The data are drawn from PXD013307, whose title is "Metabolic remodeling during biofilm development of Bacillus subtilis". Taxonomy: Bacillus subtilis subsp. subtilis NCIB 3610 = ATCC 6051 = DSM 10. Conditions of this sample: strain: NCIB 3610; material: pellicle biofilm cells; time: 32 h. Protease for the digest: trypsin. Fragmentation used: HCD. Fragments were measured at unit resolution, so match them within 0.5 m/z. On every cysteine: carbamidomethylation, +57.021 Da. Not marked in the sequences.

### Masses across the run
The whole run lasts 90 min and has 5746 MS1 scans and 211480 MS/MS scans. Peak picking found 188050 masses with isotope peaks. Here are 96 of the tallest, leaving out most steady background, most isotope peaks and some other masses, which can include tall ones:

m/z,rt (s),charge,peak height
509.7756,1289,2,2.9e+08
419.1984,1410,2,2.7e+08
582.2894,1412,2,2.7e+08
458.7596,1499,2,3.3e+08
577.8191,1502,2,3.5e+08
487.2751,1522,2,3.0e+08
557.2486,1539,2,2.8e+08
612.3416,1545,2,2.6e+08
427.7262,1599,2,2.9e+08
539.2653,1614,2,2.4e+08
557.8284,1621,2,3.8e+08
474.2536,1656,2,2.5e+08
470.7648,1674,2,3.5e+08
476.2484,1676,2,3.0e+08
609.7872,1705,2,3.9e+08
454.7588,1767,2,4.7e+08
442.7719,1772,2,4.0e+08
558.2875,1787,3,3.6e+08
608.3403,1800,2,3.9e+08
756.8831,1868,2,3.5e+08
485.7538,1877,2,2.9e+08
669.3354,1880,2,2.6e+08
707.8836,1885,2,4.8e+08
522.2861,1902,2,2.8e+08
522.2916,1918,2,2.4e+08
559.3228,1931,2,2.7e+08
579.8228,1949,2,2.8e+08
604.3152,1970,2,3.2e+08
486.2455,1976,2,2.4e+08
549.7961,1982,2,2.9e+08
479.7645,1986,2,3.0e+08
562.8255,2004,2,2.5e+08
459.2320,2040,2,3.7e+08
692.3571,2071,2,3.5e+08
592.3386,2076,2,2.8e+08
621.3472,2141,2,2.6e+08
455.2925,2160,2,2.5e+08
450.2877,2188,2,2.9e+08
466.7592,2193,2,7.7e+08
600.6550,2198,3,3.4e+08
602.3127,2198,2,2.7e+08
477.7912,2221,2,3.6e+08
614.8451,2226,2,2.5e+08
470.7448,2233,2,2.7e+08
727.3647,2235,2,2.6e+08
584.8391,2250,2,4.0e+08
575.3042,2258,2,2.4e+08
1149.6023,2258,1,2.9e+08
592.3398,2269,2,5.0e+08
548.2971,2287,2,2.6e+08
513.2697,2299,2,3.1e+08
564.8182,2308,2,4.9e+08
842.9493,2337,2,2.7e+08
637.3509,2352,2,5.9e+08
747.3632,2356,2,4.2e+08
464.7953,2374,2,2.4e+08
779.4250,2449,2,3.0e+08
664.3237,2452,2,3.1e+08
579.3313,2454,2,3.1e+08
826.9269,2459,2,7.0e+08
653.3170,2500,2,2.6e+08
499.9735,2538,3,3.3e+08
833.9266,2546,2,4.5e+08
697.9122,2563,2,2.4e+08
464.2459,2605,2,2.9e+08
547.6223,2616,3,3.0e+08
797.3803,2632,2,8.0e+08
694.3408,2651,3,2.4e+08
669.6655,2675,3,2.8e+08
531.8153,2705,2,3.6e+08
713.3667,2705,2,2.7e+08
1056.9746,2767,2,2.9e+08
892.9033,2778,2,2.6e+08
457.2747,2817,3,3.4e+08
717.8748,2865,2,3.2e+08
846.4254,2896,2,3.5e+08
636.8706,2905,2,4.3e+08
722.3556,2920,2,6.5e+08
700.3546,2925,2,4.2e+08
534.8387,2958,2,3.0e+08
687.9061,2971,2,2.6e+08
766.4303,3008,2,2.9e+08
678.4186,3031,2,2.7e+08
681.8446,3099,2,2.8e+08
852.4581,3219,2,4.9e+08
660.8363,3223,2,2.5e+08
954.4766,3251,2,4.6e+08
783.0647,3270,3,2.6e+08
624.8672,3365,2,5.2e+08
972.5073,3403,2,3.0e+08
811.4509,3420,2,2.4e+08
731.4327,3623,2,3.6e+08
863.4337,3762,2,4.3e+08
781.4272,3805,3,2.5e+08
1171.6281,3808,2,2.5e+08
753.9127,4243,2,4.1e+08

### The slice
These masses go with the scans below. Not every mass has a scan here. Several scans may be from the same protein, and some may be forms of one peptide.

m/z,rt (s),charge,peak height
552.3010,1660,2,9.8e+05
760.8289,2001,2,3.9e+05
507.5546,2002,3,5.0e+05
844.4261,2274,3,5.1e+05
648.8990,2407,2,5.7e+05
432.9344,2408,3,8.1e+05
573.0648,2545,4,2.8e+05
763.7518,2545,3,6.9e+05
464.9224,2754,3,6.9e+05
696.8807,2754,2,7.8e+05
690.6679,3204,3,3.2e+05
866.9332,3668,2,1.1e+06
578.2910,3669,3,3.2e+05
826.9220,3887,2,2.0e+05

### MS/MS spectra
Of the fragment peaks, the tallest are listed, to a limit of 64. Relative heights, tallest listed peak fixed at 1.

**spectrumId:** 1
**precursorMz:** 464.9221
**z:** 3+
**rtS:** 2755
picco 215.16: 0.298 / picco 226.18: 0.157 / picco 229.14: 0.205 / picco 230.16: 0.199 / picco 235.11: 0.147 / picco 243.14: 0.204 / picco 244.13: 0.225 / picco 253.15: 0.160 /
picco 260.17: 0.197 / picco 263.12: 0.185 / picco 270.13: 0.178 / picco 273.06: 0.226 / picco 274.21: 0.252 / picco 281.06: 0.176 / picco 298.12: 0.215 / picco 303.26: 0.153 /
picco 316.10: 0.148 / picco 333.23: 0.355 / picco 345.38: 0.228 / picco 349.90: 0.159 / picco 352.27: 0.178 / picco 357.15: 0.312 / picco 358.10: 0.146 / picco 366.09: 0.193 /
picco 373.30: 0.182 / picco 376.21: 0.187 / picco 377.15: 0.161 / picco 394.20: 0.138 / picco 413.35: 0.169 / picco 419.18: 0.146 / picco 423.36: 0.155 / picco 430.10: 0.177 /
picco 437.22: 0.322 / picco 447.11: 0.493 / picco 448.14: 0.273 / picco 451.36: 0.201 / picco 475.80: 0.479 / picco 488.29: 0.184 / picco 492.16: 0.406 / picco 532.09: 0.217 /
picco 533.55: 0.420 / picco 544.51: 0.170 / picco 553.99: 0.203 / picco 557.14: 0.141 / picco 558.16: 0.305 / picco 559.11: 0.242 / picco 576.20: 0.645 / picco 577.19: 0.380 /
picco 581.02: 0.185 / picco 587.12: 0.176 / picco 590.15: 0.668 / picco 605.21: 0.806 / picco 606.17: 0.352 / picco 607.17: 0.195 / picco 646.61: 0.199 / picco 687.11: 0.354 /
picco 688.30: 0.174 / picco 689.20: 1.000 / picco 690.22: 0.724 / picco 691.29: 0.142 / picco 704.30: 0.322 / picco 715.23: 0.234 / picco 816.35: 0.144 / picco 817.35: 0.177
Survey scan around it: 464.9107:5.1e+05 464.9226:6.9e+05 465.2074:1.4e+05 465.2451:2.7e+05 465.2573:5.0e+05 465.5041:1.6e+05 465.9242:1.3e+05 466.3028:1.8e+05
Peptide: TKFDLVLENWK 0.99
Protein: PemK domain protein (zpaH, S5E0Y1)
Peak labels: 303.26 b5++, 316.10 y2-NH3, 333.23 y2, 345.38 y5++, 430.10 y3-NH3, 447.11 y3, 451.36 y7++, 492.16 b4, 576.20 y4, 605.21 b5, 606.17 b5 isotope, 689.20 y5, 704.30 b6, 817.35 b7

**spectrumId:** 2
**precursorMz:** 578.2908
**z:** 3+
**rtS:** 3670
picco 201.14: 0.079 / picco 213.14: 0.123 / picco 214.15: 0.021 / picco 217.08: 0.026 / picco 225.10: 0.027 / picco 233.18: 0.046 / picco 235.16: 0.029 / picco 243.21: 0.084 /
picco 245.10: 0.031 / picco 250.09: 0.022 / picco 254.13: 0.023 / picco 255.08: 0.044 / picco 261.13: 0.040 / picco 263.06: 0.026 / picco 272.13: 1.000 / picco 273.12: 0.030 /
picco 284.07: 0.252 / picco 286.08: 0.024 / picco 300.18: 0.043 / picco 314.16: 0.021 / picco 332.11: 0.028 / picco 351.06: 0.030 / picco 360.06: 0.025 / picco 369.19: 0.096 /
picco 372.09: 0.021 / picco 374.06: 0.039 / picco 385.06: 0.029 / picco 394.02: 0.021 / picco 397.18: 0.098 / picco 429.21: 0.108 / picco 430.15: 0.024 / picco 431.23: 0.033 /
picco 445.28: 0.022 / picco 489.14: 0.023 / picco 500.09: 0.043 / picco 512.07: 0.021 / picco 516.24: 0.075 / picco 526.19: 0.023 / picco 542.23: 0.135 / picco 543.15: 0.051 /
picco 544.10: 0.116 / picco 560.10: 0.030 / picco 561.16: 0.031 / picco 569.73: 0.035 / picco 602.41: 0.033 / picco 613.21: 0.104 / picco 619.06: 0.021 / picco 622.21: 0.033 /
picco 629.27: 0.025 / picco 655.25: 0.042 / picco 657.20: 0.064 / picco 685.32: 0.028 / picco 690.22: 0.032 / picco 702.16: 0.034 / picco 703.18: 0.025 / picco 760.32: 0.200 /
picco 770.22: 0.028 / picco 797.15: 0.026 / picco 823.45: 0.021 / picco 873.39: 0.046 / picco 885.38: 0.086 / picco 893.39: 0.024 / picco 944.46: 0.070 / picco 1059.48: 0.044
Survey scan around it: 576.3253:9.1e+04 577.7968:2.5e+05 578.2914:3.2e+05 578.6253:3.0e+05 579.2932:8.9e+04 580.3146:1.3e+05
Peptide: WITDSVVNYIIGESH 0.99
Protein: PemK domain protein (zpaH, S5E0Y1)
Peak labels: 225.10 y2-H2O, 243.21 y2, 272.13 a2, 300.18 b2, 372.09 y3, 429.21 y4, 430.15 y4 isotope, 542.23 y5, 543.15 y5 isotope, 655.25 y6

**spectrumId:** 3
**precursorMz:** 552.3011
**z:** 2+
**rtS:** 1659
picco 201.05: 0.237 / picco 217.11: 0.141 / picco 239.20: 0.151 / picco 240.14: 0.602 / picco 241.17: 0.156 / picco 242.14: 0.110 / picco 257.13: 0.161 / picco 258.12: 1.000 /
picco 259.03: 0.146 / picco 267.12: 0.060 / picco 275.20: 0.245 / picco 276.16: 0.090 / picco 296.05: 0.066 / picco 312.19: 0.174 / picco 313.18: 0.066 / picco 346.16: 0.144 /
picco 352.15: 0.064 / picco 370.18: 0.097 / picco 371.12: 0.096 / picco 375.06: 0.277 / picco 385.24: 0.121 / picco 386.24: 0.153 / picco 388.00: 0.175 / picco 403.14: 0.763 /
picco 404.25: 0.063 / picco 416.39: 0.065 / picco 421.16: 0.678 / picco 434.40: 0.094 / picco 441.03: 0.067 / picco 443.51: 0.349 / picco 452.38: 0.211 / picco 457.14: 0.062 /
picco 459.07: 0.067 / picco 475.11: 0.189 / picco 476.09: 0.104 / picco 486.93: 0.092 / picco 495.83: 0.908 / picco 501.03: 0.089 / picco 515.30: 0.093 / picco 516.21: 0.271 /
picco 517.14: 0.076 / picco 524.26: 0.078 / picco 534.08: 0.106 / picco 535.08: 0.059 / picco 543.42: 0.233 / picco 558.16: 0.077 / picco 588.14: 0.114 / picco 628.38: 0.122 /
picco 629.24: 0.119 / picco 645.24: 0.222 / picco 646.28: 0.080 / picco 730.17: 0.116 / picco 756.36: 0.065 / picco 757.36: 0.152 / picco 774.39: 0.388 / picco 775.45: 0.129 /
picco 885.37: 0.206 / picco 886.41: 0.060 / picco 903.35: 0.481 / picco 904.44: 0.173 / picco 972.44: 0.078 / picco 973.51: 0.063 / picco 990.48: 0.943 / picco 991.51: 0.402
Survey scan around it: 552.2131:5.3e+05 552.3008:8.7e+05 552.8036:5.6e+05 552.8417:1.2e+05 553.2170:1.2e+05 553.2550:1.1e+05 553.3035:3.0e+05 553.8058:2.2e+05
Peptide: IDTKEELQK 0.95
Protein: Uncharacterized protein YcgB (ycgB, P55909)
Peak labels: 201.05 a2, 257.13 y2-H2O, 258.12 y2-NH3, 275.20 y2, 312.19 b3-H2O, 370.18 y3-H2O, 388.00 y3 or y6++, 495.83 y8++, 543.42 prec-H2O++, 628.38 y5-H2O, 756.36 y6-H2O, 757.36 y6-NH3, 774.39 y6, 775.45 y6 isotope, 972.44 y8-H2O, 990.48 y8, 991.51 y8 isotope

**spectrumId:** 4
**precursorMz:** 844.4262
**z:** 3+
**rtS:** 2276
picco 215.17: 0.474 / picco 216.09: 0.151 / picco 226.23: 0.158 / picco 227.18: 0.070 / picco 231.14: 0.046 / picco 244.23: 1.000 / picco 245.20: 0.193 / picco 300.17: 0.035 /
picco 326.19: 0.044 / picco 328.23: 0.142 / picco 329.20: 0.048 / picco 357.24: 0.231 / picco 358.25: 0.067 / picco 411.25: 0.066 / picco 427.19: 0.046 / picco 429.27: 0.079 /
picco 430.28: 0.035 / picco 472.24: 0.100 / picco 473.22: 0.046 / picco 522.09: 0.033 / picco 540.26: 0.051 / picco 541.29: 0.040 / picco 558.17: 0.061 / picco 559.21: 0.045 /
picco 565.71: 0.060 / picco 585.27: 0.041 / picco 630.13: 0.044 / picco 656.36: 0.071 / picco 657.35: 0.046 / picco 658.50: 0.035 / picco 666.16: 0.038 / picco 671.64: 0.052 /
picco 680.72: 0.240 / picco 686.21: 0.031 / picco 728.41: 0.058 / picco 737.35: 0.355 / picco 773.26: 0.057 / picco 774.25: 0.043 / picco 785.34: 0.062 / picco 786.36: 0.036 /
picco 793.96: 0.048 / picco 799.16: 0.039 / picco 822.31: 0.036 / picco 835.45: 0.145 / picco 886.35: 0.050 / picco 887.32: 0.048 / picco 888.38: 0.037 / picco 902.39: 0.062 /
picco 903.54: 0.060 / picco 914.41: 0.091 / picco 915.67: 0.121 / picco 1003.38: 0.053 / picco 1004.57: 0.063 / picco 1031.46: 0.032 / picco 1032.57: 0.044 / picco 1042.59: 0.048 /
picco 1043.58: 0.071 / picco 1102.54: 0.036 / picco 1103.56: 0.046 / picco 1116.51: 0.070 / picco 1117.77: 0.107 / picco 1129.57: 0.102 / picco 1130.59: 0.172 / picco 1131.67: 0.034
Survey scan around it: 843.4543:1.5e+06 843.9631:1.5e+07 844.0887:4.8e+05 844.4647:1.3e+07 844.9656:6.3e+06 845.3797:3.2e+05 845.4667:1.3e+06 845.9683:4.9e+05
Peptide: IEGEQ[Deamidated]LKWITDSVVNYIIGESH 0.25; or DELISQLCQDCHFERLLNLK 0.05
The evidence is split between these peptides.
Protein: PemK domain protein (zpaH, S5E0Y1), if the peptide is right
Peak labels for the first candidate: 300.17 b3, 328.23 y6++, 540.26 b5-H2O, 558.17 b5, 914.41 y8-H2O, 1031.46 y9, 1130.59 y10, 1131.67 y10 isotope

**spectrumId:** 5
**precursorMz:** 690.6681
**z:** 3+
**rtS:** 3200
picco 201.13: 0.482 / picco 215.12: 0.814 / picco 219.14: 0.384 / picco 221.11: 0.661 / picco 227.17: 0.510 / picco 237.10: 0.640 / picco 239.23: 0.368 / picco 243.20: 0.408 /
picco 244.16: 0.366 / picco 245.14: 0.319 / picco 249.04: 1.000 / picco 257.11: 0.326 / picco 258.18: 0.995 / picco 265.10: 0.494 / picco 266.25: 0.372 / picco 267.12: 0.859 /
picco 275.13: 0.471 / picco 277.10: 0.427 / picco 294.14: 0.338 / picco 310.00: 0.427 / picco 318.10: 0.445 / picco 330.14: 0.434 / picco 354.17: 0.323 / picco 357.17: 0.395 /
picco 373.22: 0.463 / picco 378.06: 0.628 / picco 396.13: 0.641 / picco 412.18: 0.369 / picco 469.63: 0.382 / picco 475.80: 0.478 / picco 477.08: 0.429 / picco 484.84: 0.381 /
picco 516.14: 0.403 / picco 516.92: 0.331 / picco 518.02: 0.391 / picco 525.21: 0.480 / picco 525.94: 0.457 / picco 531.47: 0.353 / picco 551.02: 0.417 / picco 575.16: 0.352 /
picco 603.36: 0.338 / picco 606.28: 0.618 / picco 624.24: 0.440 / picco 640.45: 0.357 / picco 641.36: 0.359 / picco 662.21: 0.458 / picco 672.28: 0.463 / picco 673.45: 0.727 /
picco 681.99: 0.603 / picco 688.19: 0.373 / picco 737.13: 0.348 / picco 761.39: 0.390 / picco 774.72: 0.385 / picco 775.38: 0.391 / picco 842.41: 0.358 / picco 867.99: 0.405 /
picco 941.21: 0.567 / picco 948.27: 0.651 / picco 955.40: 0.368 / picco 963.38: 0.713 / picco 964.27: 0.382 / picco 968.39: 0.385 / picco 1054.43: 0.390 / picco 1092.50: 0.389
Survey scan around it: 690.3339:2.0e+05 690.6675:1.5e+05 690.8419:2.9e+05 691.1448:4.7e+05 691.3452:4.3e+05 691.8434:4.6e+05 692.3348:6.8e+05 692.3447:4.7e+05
Peptide: none found

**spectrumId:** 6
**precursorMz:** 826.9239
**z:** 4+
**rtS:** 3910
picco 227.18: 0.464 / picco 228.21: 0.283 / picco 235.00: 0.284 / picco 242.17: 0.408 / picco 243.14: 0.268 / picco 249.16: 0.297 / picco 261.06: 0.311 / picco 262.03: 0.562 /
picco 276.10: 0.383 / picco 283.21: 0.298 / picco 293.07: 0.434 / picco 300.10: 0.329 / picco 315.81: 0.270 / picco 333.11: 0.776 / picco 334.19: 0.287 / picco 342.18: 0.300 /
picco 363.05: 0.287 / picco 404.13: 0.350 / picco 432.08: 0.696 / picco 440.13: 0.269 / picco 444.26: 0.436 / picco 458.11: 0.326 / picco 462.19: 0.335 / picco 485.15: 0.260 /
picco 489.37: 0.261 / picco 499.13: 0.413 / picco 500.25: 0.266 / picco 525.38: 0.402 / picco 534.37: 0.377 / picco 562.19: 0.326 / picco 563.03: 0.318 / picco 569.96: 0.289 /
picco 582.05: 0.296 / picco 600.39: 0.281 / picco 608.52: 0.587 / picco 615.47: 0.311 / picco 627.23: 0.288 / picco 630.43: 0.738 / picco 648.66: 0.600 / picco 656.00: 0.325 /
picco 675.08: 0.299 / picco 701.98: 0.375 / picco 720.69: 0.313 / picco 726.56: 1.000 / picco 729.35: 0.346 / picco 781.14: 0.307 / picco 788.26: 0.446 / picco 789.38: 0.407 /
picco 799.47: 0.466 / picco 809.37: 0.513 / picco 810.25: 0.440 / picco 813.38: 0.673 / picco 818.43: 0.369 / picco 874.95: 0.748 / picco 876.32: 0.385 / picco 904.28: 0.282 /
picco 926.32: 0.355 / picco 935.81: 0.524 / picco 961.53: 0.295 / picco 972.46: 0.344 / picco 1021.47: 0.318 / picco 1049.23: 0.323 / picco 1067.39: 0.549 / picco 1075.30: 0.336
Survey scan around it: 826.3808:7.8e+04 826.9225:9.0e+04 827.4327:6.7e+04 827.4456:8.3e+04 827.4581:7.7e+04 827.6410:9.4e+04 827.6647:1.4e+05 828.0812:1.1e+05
Peptide: no peptide assigned

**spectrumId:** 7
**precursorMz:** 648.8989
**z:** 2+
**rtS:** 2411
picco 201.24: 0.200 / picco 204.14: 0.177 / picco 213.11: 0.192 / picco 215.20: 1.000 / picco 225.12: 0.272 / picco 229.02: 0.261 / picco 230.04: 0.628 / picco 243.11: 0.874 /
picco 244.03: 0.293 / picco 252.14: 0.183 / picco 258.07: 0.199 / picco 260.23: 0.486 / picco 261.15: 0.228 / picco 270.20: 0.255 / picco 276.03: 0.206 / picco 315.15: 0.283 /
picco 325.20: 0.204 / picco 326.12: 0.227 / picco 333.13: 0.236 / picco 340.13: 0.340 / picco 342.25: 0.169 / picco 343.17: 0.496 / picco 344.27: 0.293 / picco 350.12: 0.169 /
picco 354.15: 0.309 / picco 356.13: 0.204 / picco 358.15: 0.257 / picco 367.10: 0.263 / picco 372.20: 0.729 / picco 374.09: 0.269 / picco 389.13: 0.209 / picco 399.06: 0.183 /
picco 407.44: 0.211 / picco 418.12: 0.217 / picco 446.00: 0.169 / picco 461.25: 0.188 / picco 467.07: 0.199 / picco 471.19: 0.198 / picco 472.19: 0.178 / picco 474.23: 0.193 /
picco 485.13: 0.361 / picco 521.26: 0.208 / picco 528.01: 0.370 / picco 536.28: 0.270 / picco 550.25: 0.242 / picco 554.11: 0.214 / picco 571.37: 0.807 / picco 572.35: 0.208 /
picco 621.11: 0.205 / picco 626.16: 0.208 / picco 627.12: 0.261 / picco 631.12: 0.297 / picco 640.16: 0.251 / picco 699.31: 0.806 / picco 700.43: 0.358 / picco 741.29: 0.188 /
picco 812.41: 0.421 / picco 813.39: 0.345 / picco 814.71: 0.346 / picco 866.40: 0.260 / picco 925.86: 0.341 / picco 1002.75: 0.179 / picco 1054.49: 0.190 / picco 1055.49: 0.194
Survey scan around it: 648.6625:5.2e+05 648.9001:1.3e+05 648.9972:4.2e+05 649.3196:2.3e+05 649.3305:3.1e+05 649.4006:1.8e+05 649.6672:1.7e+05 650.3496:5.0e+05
Peptide: EIELIKPSIVR 0.99
Protein: PemK domain protein (zpaH, S5E0Y1)
Peak labels: 215.20 a2, 225.12 b2-H2O, 243.11 b2, 354.15 b3-H2O, 372.20 b3, 474.23 y4, 485.13 b4, 528.01 y9++, 571.37 y5, 572.35 y5 isotope, 640.16 prec-H2O++, 699.31 y6, 700.43 y6 isotope, 812.41 y7, 925.86 y8, 1054.49 y9

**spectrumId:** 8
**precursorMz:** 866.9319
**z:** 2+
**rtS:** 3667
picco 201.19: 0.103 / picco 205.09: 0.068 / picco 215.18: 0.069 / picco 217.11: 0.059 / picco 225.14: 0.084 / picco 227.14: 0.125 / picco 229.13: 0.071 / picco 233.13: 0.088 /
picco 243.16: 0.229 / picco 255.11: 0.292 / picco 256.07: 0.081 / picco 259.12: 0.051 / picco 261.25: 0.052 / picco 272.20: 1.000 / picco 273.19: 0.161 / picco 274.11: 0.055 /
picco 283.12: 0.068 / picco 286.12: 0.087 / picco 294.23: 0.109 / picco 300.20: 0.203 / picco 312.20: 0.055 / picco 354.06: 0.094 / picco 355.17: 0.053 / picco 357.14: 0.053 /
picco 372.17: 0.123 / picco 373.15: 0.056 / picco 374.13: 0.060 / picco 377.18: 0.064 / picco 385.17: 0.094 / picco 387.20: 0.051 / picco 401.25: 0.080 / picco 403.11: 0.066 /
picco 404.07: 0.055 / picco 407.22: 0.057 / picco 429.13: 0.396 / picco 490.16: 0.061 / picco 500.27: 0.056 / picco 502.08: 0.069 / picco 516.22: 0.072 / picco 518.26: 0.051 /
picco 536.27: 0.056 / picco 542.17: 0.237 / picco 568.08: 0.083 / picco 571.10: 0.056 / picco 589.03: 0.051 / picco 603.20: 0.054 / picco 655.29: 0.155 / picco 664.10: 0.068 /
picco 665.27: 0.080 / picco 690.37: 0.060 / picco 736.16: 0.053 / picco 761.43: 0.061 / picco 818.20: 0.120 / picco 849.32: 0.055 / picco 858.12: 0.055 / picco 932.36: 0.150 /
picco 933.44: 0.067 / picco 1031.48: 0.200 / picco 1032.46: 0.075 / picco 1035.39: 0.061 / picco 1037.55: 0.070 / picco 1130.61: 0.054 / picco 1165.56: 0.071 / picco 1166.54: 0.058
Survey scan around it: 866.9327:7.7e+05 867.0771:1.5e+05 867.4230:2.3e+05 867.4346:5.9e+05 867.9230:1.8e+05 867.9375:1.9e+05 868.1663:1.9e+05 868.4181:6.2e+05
Same neutral mass as scan 2, at another charge and at about the same time. Recurring here: scan 2's b2, y2, y3, y4, y5 and y6.
Peptide: WITDSVVNYIIGESH 0.99
Protein: PemK domain protein (zpaH, S5E0Y1)
Peak labels: 225.14 y2-H2O, 243.16 y2, 272.20 a2, 300.20 b2, 354.06 y3-H2O, 372.17 y3, 401.25 b3, 429.13 y4, 516.22 b4, 542.17 y5, 603.20 b5, 655.29 y6, 818.20 y7, 932.36 y8, 933.44 y8 isotope, 1031.48 y9, 1032.46 y9 isotope, 1130.61 y10

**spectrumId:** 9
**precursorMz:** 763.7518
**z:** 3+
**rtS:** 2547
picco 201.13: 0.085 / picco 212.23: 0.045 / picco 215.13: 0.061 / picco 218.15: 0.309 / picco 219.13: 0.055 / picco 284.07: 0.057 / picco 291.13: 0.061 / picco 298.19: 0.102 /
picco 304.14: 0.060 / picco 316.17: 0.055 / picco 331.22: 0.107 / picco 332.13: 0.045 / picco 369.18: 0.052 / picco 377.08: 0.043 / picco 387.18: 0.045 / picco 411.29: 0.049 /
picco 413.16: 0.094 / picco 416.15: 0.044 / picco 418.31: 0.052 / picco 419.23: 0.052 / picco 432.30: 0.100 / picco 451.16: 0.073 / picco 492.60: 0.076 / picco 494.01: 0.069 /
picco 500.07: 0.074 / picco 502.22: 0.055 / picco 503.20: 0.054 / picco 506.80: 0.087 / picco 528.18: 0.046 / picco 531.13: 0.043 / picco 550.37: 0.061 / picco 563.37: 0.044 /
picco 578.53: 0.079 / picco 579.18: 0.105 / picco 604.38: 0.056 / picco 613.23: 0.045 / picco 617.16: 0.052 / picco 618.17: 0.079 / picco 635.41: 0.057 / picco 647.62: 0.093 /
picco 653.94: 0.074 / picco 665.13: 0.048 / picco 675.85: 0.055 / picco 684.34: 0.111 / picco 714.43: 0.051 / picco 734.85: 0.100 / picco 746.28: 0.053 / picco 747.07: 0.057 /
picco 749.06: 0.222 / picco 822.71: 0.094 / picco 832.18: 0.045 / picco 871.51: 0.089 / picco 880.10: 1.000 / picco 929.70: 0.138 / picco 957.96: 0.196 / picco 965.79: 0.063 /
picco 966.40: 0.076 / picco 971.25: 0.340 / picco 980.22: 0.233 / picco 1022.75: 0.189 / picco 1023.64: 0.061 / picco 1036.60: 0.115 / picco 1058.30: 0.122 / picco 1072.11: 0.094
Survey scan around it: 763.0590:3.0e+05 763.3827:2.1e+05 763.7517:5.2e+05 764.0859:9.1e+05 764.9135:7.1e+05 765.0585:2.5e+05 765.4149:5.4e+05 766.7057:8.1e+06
Peptide: RRPGIIVGYSGPNEFDVTIAK 0.99
Protein: PemK domain protein (zpaH, S5E0Y1)
Peak labels: 201.13 y2-NH3, 218.15 y2, 331.22 y3, 432.30 y4, 506.80 b9++, 550.37 b10++, 563.37 b5-NH3, 579.18 b11++, 684.34 b13++, 749.06 b14++, 822.71 b15++, 880.10 b16++, 929.70 b17++, 971.25 b18-H2O++, 980.22 b18++ or y19-H2O++, 1036.60 y9 or b19++, 1058.30 y20-H2O++, 1072.11 b20++

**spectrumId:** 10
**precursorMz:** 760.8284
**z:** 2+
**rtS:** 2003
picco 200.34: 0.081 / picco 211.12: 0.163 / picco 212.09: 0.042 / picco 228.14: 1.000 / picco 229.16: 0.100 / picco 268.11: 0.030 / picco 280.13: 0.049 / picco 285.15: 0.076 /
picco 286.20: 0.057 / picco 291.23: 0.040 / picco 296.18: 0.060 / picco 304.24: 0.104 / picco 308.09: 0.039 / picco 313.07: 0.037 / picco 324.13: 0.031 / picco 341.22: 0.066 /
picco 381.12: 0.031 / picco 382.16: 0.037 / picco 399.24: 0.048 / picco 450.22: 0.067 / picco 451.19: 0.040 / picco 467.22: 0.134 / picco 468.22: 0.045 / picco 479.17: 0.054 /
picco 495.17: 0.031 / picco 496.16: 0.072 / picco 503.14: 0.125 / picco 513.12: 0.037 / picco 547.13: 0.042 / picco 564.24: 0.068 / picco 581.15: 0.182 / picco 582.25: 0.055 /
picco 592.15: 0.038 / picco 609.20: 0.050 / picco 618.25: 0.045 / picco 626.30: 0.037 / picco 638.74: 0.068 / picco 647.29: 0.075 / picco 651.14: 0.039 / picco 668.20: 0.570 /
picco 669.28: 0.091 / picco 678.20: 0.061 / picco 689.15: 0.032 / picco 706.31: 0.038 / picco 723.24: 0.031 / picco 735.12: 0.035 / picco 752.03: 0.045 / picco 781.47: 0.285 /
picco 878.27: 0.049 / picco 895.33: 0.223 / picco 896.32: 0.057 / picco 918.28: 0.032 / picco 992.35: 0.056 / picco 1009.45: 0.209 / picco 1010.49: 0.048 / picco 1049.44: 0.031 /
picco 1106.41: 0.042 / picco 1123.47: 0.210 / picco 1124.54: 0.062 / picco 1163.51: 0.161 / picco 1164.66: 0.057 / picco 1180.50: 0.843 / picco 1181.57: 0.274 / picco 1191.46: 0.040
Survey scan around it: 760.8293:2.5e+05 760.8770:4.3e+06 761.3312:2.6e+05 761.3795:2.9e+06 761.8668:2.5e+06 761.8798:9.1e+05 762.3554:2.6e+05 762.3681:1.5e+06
Peptide: GDIWMYHDPDSGK 0.90
Protein: PemK domain protein (zpaH, S5E0Y1)
Peak labels: 268.11 b3-H2O, 291.23 y3, 503.14 y5, 918.28 y8, 1049.44 y9

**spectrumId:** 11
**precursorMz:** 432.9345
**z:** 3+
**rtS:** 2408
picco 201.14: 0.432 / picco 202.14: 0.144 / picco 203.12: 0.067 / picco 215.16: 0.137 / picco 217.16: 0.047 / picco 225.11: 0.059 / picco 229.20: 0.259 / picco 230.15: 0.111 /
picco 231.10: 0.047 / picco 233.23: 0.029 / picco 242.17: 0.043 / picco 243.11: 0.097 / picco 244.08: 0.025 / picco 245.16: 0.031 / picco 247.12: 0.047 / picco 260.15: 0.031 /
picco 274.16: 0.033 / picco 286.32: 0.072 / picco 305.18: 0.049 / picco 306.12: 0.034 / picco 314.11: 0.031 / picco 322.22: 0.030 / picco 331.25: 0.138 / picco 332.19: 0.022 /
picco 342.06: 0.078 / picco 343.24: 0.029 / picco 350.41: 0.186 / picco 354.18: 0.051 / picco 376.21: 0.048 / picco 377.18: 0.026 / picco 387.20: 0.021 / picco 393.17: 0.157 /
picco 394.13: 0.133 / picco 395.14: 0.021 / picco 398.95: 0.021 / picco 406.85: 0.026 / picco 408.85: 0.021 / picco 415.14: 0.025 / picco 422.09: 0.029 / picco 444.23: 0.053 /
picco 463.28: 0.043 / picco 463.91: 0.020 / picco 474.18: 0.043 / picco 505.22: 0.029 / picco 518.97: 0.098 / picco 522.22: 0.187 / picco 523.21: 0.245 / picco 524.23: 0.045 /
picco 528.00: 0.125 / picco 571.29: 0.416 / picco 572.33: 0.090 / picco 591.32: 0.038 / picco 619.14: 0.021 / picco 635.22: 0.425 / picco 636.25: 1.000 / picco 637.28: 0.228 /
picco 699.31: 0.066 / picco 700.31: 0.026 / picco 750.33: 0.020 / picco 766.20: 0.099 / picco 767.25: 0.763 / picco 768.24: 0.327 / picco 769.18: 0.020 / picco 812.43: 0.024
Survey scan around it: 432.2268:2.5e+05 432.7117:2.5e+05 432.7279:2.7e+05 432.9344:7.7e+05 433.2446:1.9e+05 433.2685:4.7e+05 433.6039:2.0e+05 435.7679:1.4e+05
Same neutral mass as scan 7, in a different charge state and at about the same time. Recurring here: that scan's b2, y4, y5, y6, y7 and y9++.
Peptide: EIELIKPSIVR 0.99
Protein: PemK domain protein (zpaH, S5E0Y1)
Peak labels: 215.16 a2, 243.11 b2, 274.16 y2, 286.32 y5++, 350.41 y6++, 354.18 b3-H2O, 387.20 y3, 406.85 y7++, 474.18 y4, 518.97 y9-H2O++, 528.00 y9++, 571.29 y5, 572.33 y5 isotope, 699.31 y6, 700.31 y6 isotope, 812.43 y7

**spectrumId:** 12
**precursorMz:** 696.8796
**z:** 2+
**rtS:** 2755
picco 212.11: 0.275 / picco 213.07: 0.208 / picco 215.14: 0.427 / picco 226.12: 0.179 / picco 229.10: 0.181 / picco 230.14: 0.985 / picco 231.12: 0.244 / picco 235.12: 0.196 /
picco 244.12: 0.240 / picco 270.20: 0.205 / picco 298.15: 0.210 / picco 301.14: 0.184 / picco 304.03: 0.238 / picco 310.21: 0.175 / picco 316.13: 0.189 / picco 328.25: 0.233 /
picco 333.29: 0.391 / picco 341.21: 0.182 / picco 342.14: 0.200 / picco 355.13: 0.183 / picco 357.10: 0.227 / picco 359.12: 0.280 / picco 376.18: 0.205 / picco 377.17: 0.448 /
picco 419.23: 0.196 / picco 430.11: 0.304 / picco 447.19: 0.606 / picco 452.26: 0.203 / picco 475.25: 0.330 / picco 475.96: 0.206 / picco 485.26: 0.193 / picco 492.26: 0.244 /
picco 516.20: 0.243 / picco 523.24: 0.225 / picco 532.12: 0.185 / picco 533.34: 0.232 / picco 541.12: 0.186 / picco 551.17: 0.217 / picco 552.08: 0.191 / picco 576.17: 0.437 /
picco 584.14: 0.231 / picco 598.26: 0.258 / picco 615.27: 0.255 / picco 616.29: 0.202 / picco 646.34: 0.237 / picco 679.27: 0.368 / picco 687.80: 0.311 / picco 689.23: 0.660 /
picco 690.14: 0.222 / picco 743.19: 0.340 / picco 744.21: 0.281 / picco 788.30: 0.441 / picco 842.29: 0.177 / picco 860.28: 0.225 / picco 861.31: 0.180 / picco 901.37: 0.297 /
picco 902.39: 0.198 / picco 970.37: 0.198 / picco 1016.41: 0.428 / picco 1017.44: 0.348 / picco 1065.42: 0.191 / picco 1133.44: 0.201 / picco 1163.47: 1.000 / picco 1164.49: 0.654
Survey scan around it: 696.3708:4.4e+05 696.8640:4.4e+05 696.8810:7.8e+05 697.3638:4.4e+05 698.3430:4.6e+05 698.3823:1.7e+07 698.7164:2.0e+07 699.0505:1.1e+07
Same neutral mass as scan 1, in a different charge state and at about the same time. Shared peaks include that scan's b4, y2, y3, y4 and y5.
Peptide: TKFDLVLENWK 0.99
Protein: PemK domain protein (zpaH, S5E0Y1)
Peak labels: 212.11 b2-H2O, 230.14 b2, 333.29 y2, 359.12 b3-H2O, 377.17 b3, 430.11 y3-NH3, 447.19 y3, 492.26 b4, 576.17 y4, 646.34 y10++, 687.80 prec-H2O++, 689.23 y5, 690.14 y5 isotope, 788.30 y6, 901.37 y7, 902.39 y7 isotope, 1016.41 y8, 1017.44 y8 isotope, 1163.47 y9, 1164.49 y9 isotope

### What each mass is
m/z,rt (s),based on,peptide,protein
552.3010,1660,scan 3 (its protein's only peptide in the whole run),IDTKEELQK,ycgB (rests on one peptide)
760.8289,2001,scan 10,GDIWMYHDPDSGK,zpaH
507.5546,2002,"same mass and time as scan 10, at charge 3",GDIWMYHDPDSGK,zpaH
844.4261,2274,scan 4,IEGEQ[Deamidated]LKWITDSVVNYIIGESH (only a guess),"zpaH, if the peptide is right"
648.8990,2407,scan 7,EIELIKPSIVR,zpaH
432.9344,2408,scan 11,EIELIKPSIVR,zpaH
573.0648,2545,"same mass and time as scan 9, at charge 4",RRPGIIVGYSGPNEFDVTIAK,zpaH
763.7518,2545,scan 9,RRPGIIVGYSGPNEFDVTIAK,zpaH
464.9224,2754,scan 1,TKFDLVLENWK,zpaH
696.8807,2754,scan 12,TKFDLVLENWK,zpaH
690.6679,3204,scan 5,unlabelled,-
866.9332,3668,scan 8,WITDSVVNYIIGESH,zpaH
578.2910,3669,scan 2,WITDSVVNYIIGESH,zpaH
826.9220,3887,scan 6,unlabelled,-

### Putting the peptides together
- Scans 1, 2, 7, 8, 9, 10, 11 and 12: 5 peptides of PemK domain protein (zpaH, S5E0Y1). These scans cover residues 7-40, 48-69 and 95-109 of its 109 residues. Scan 4 may belong here too.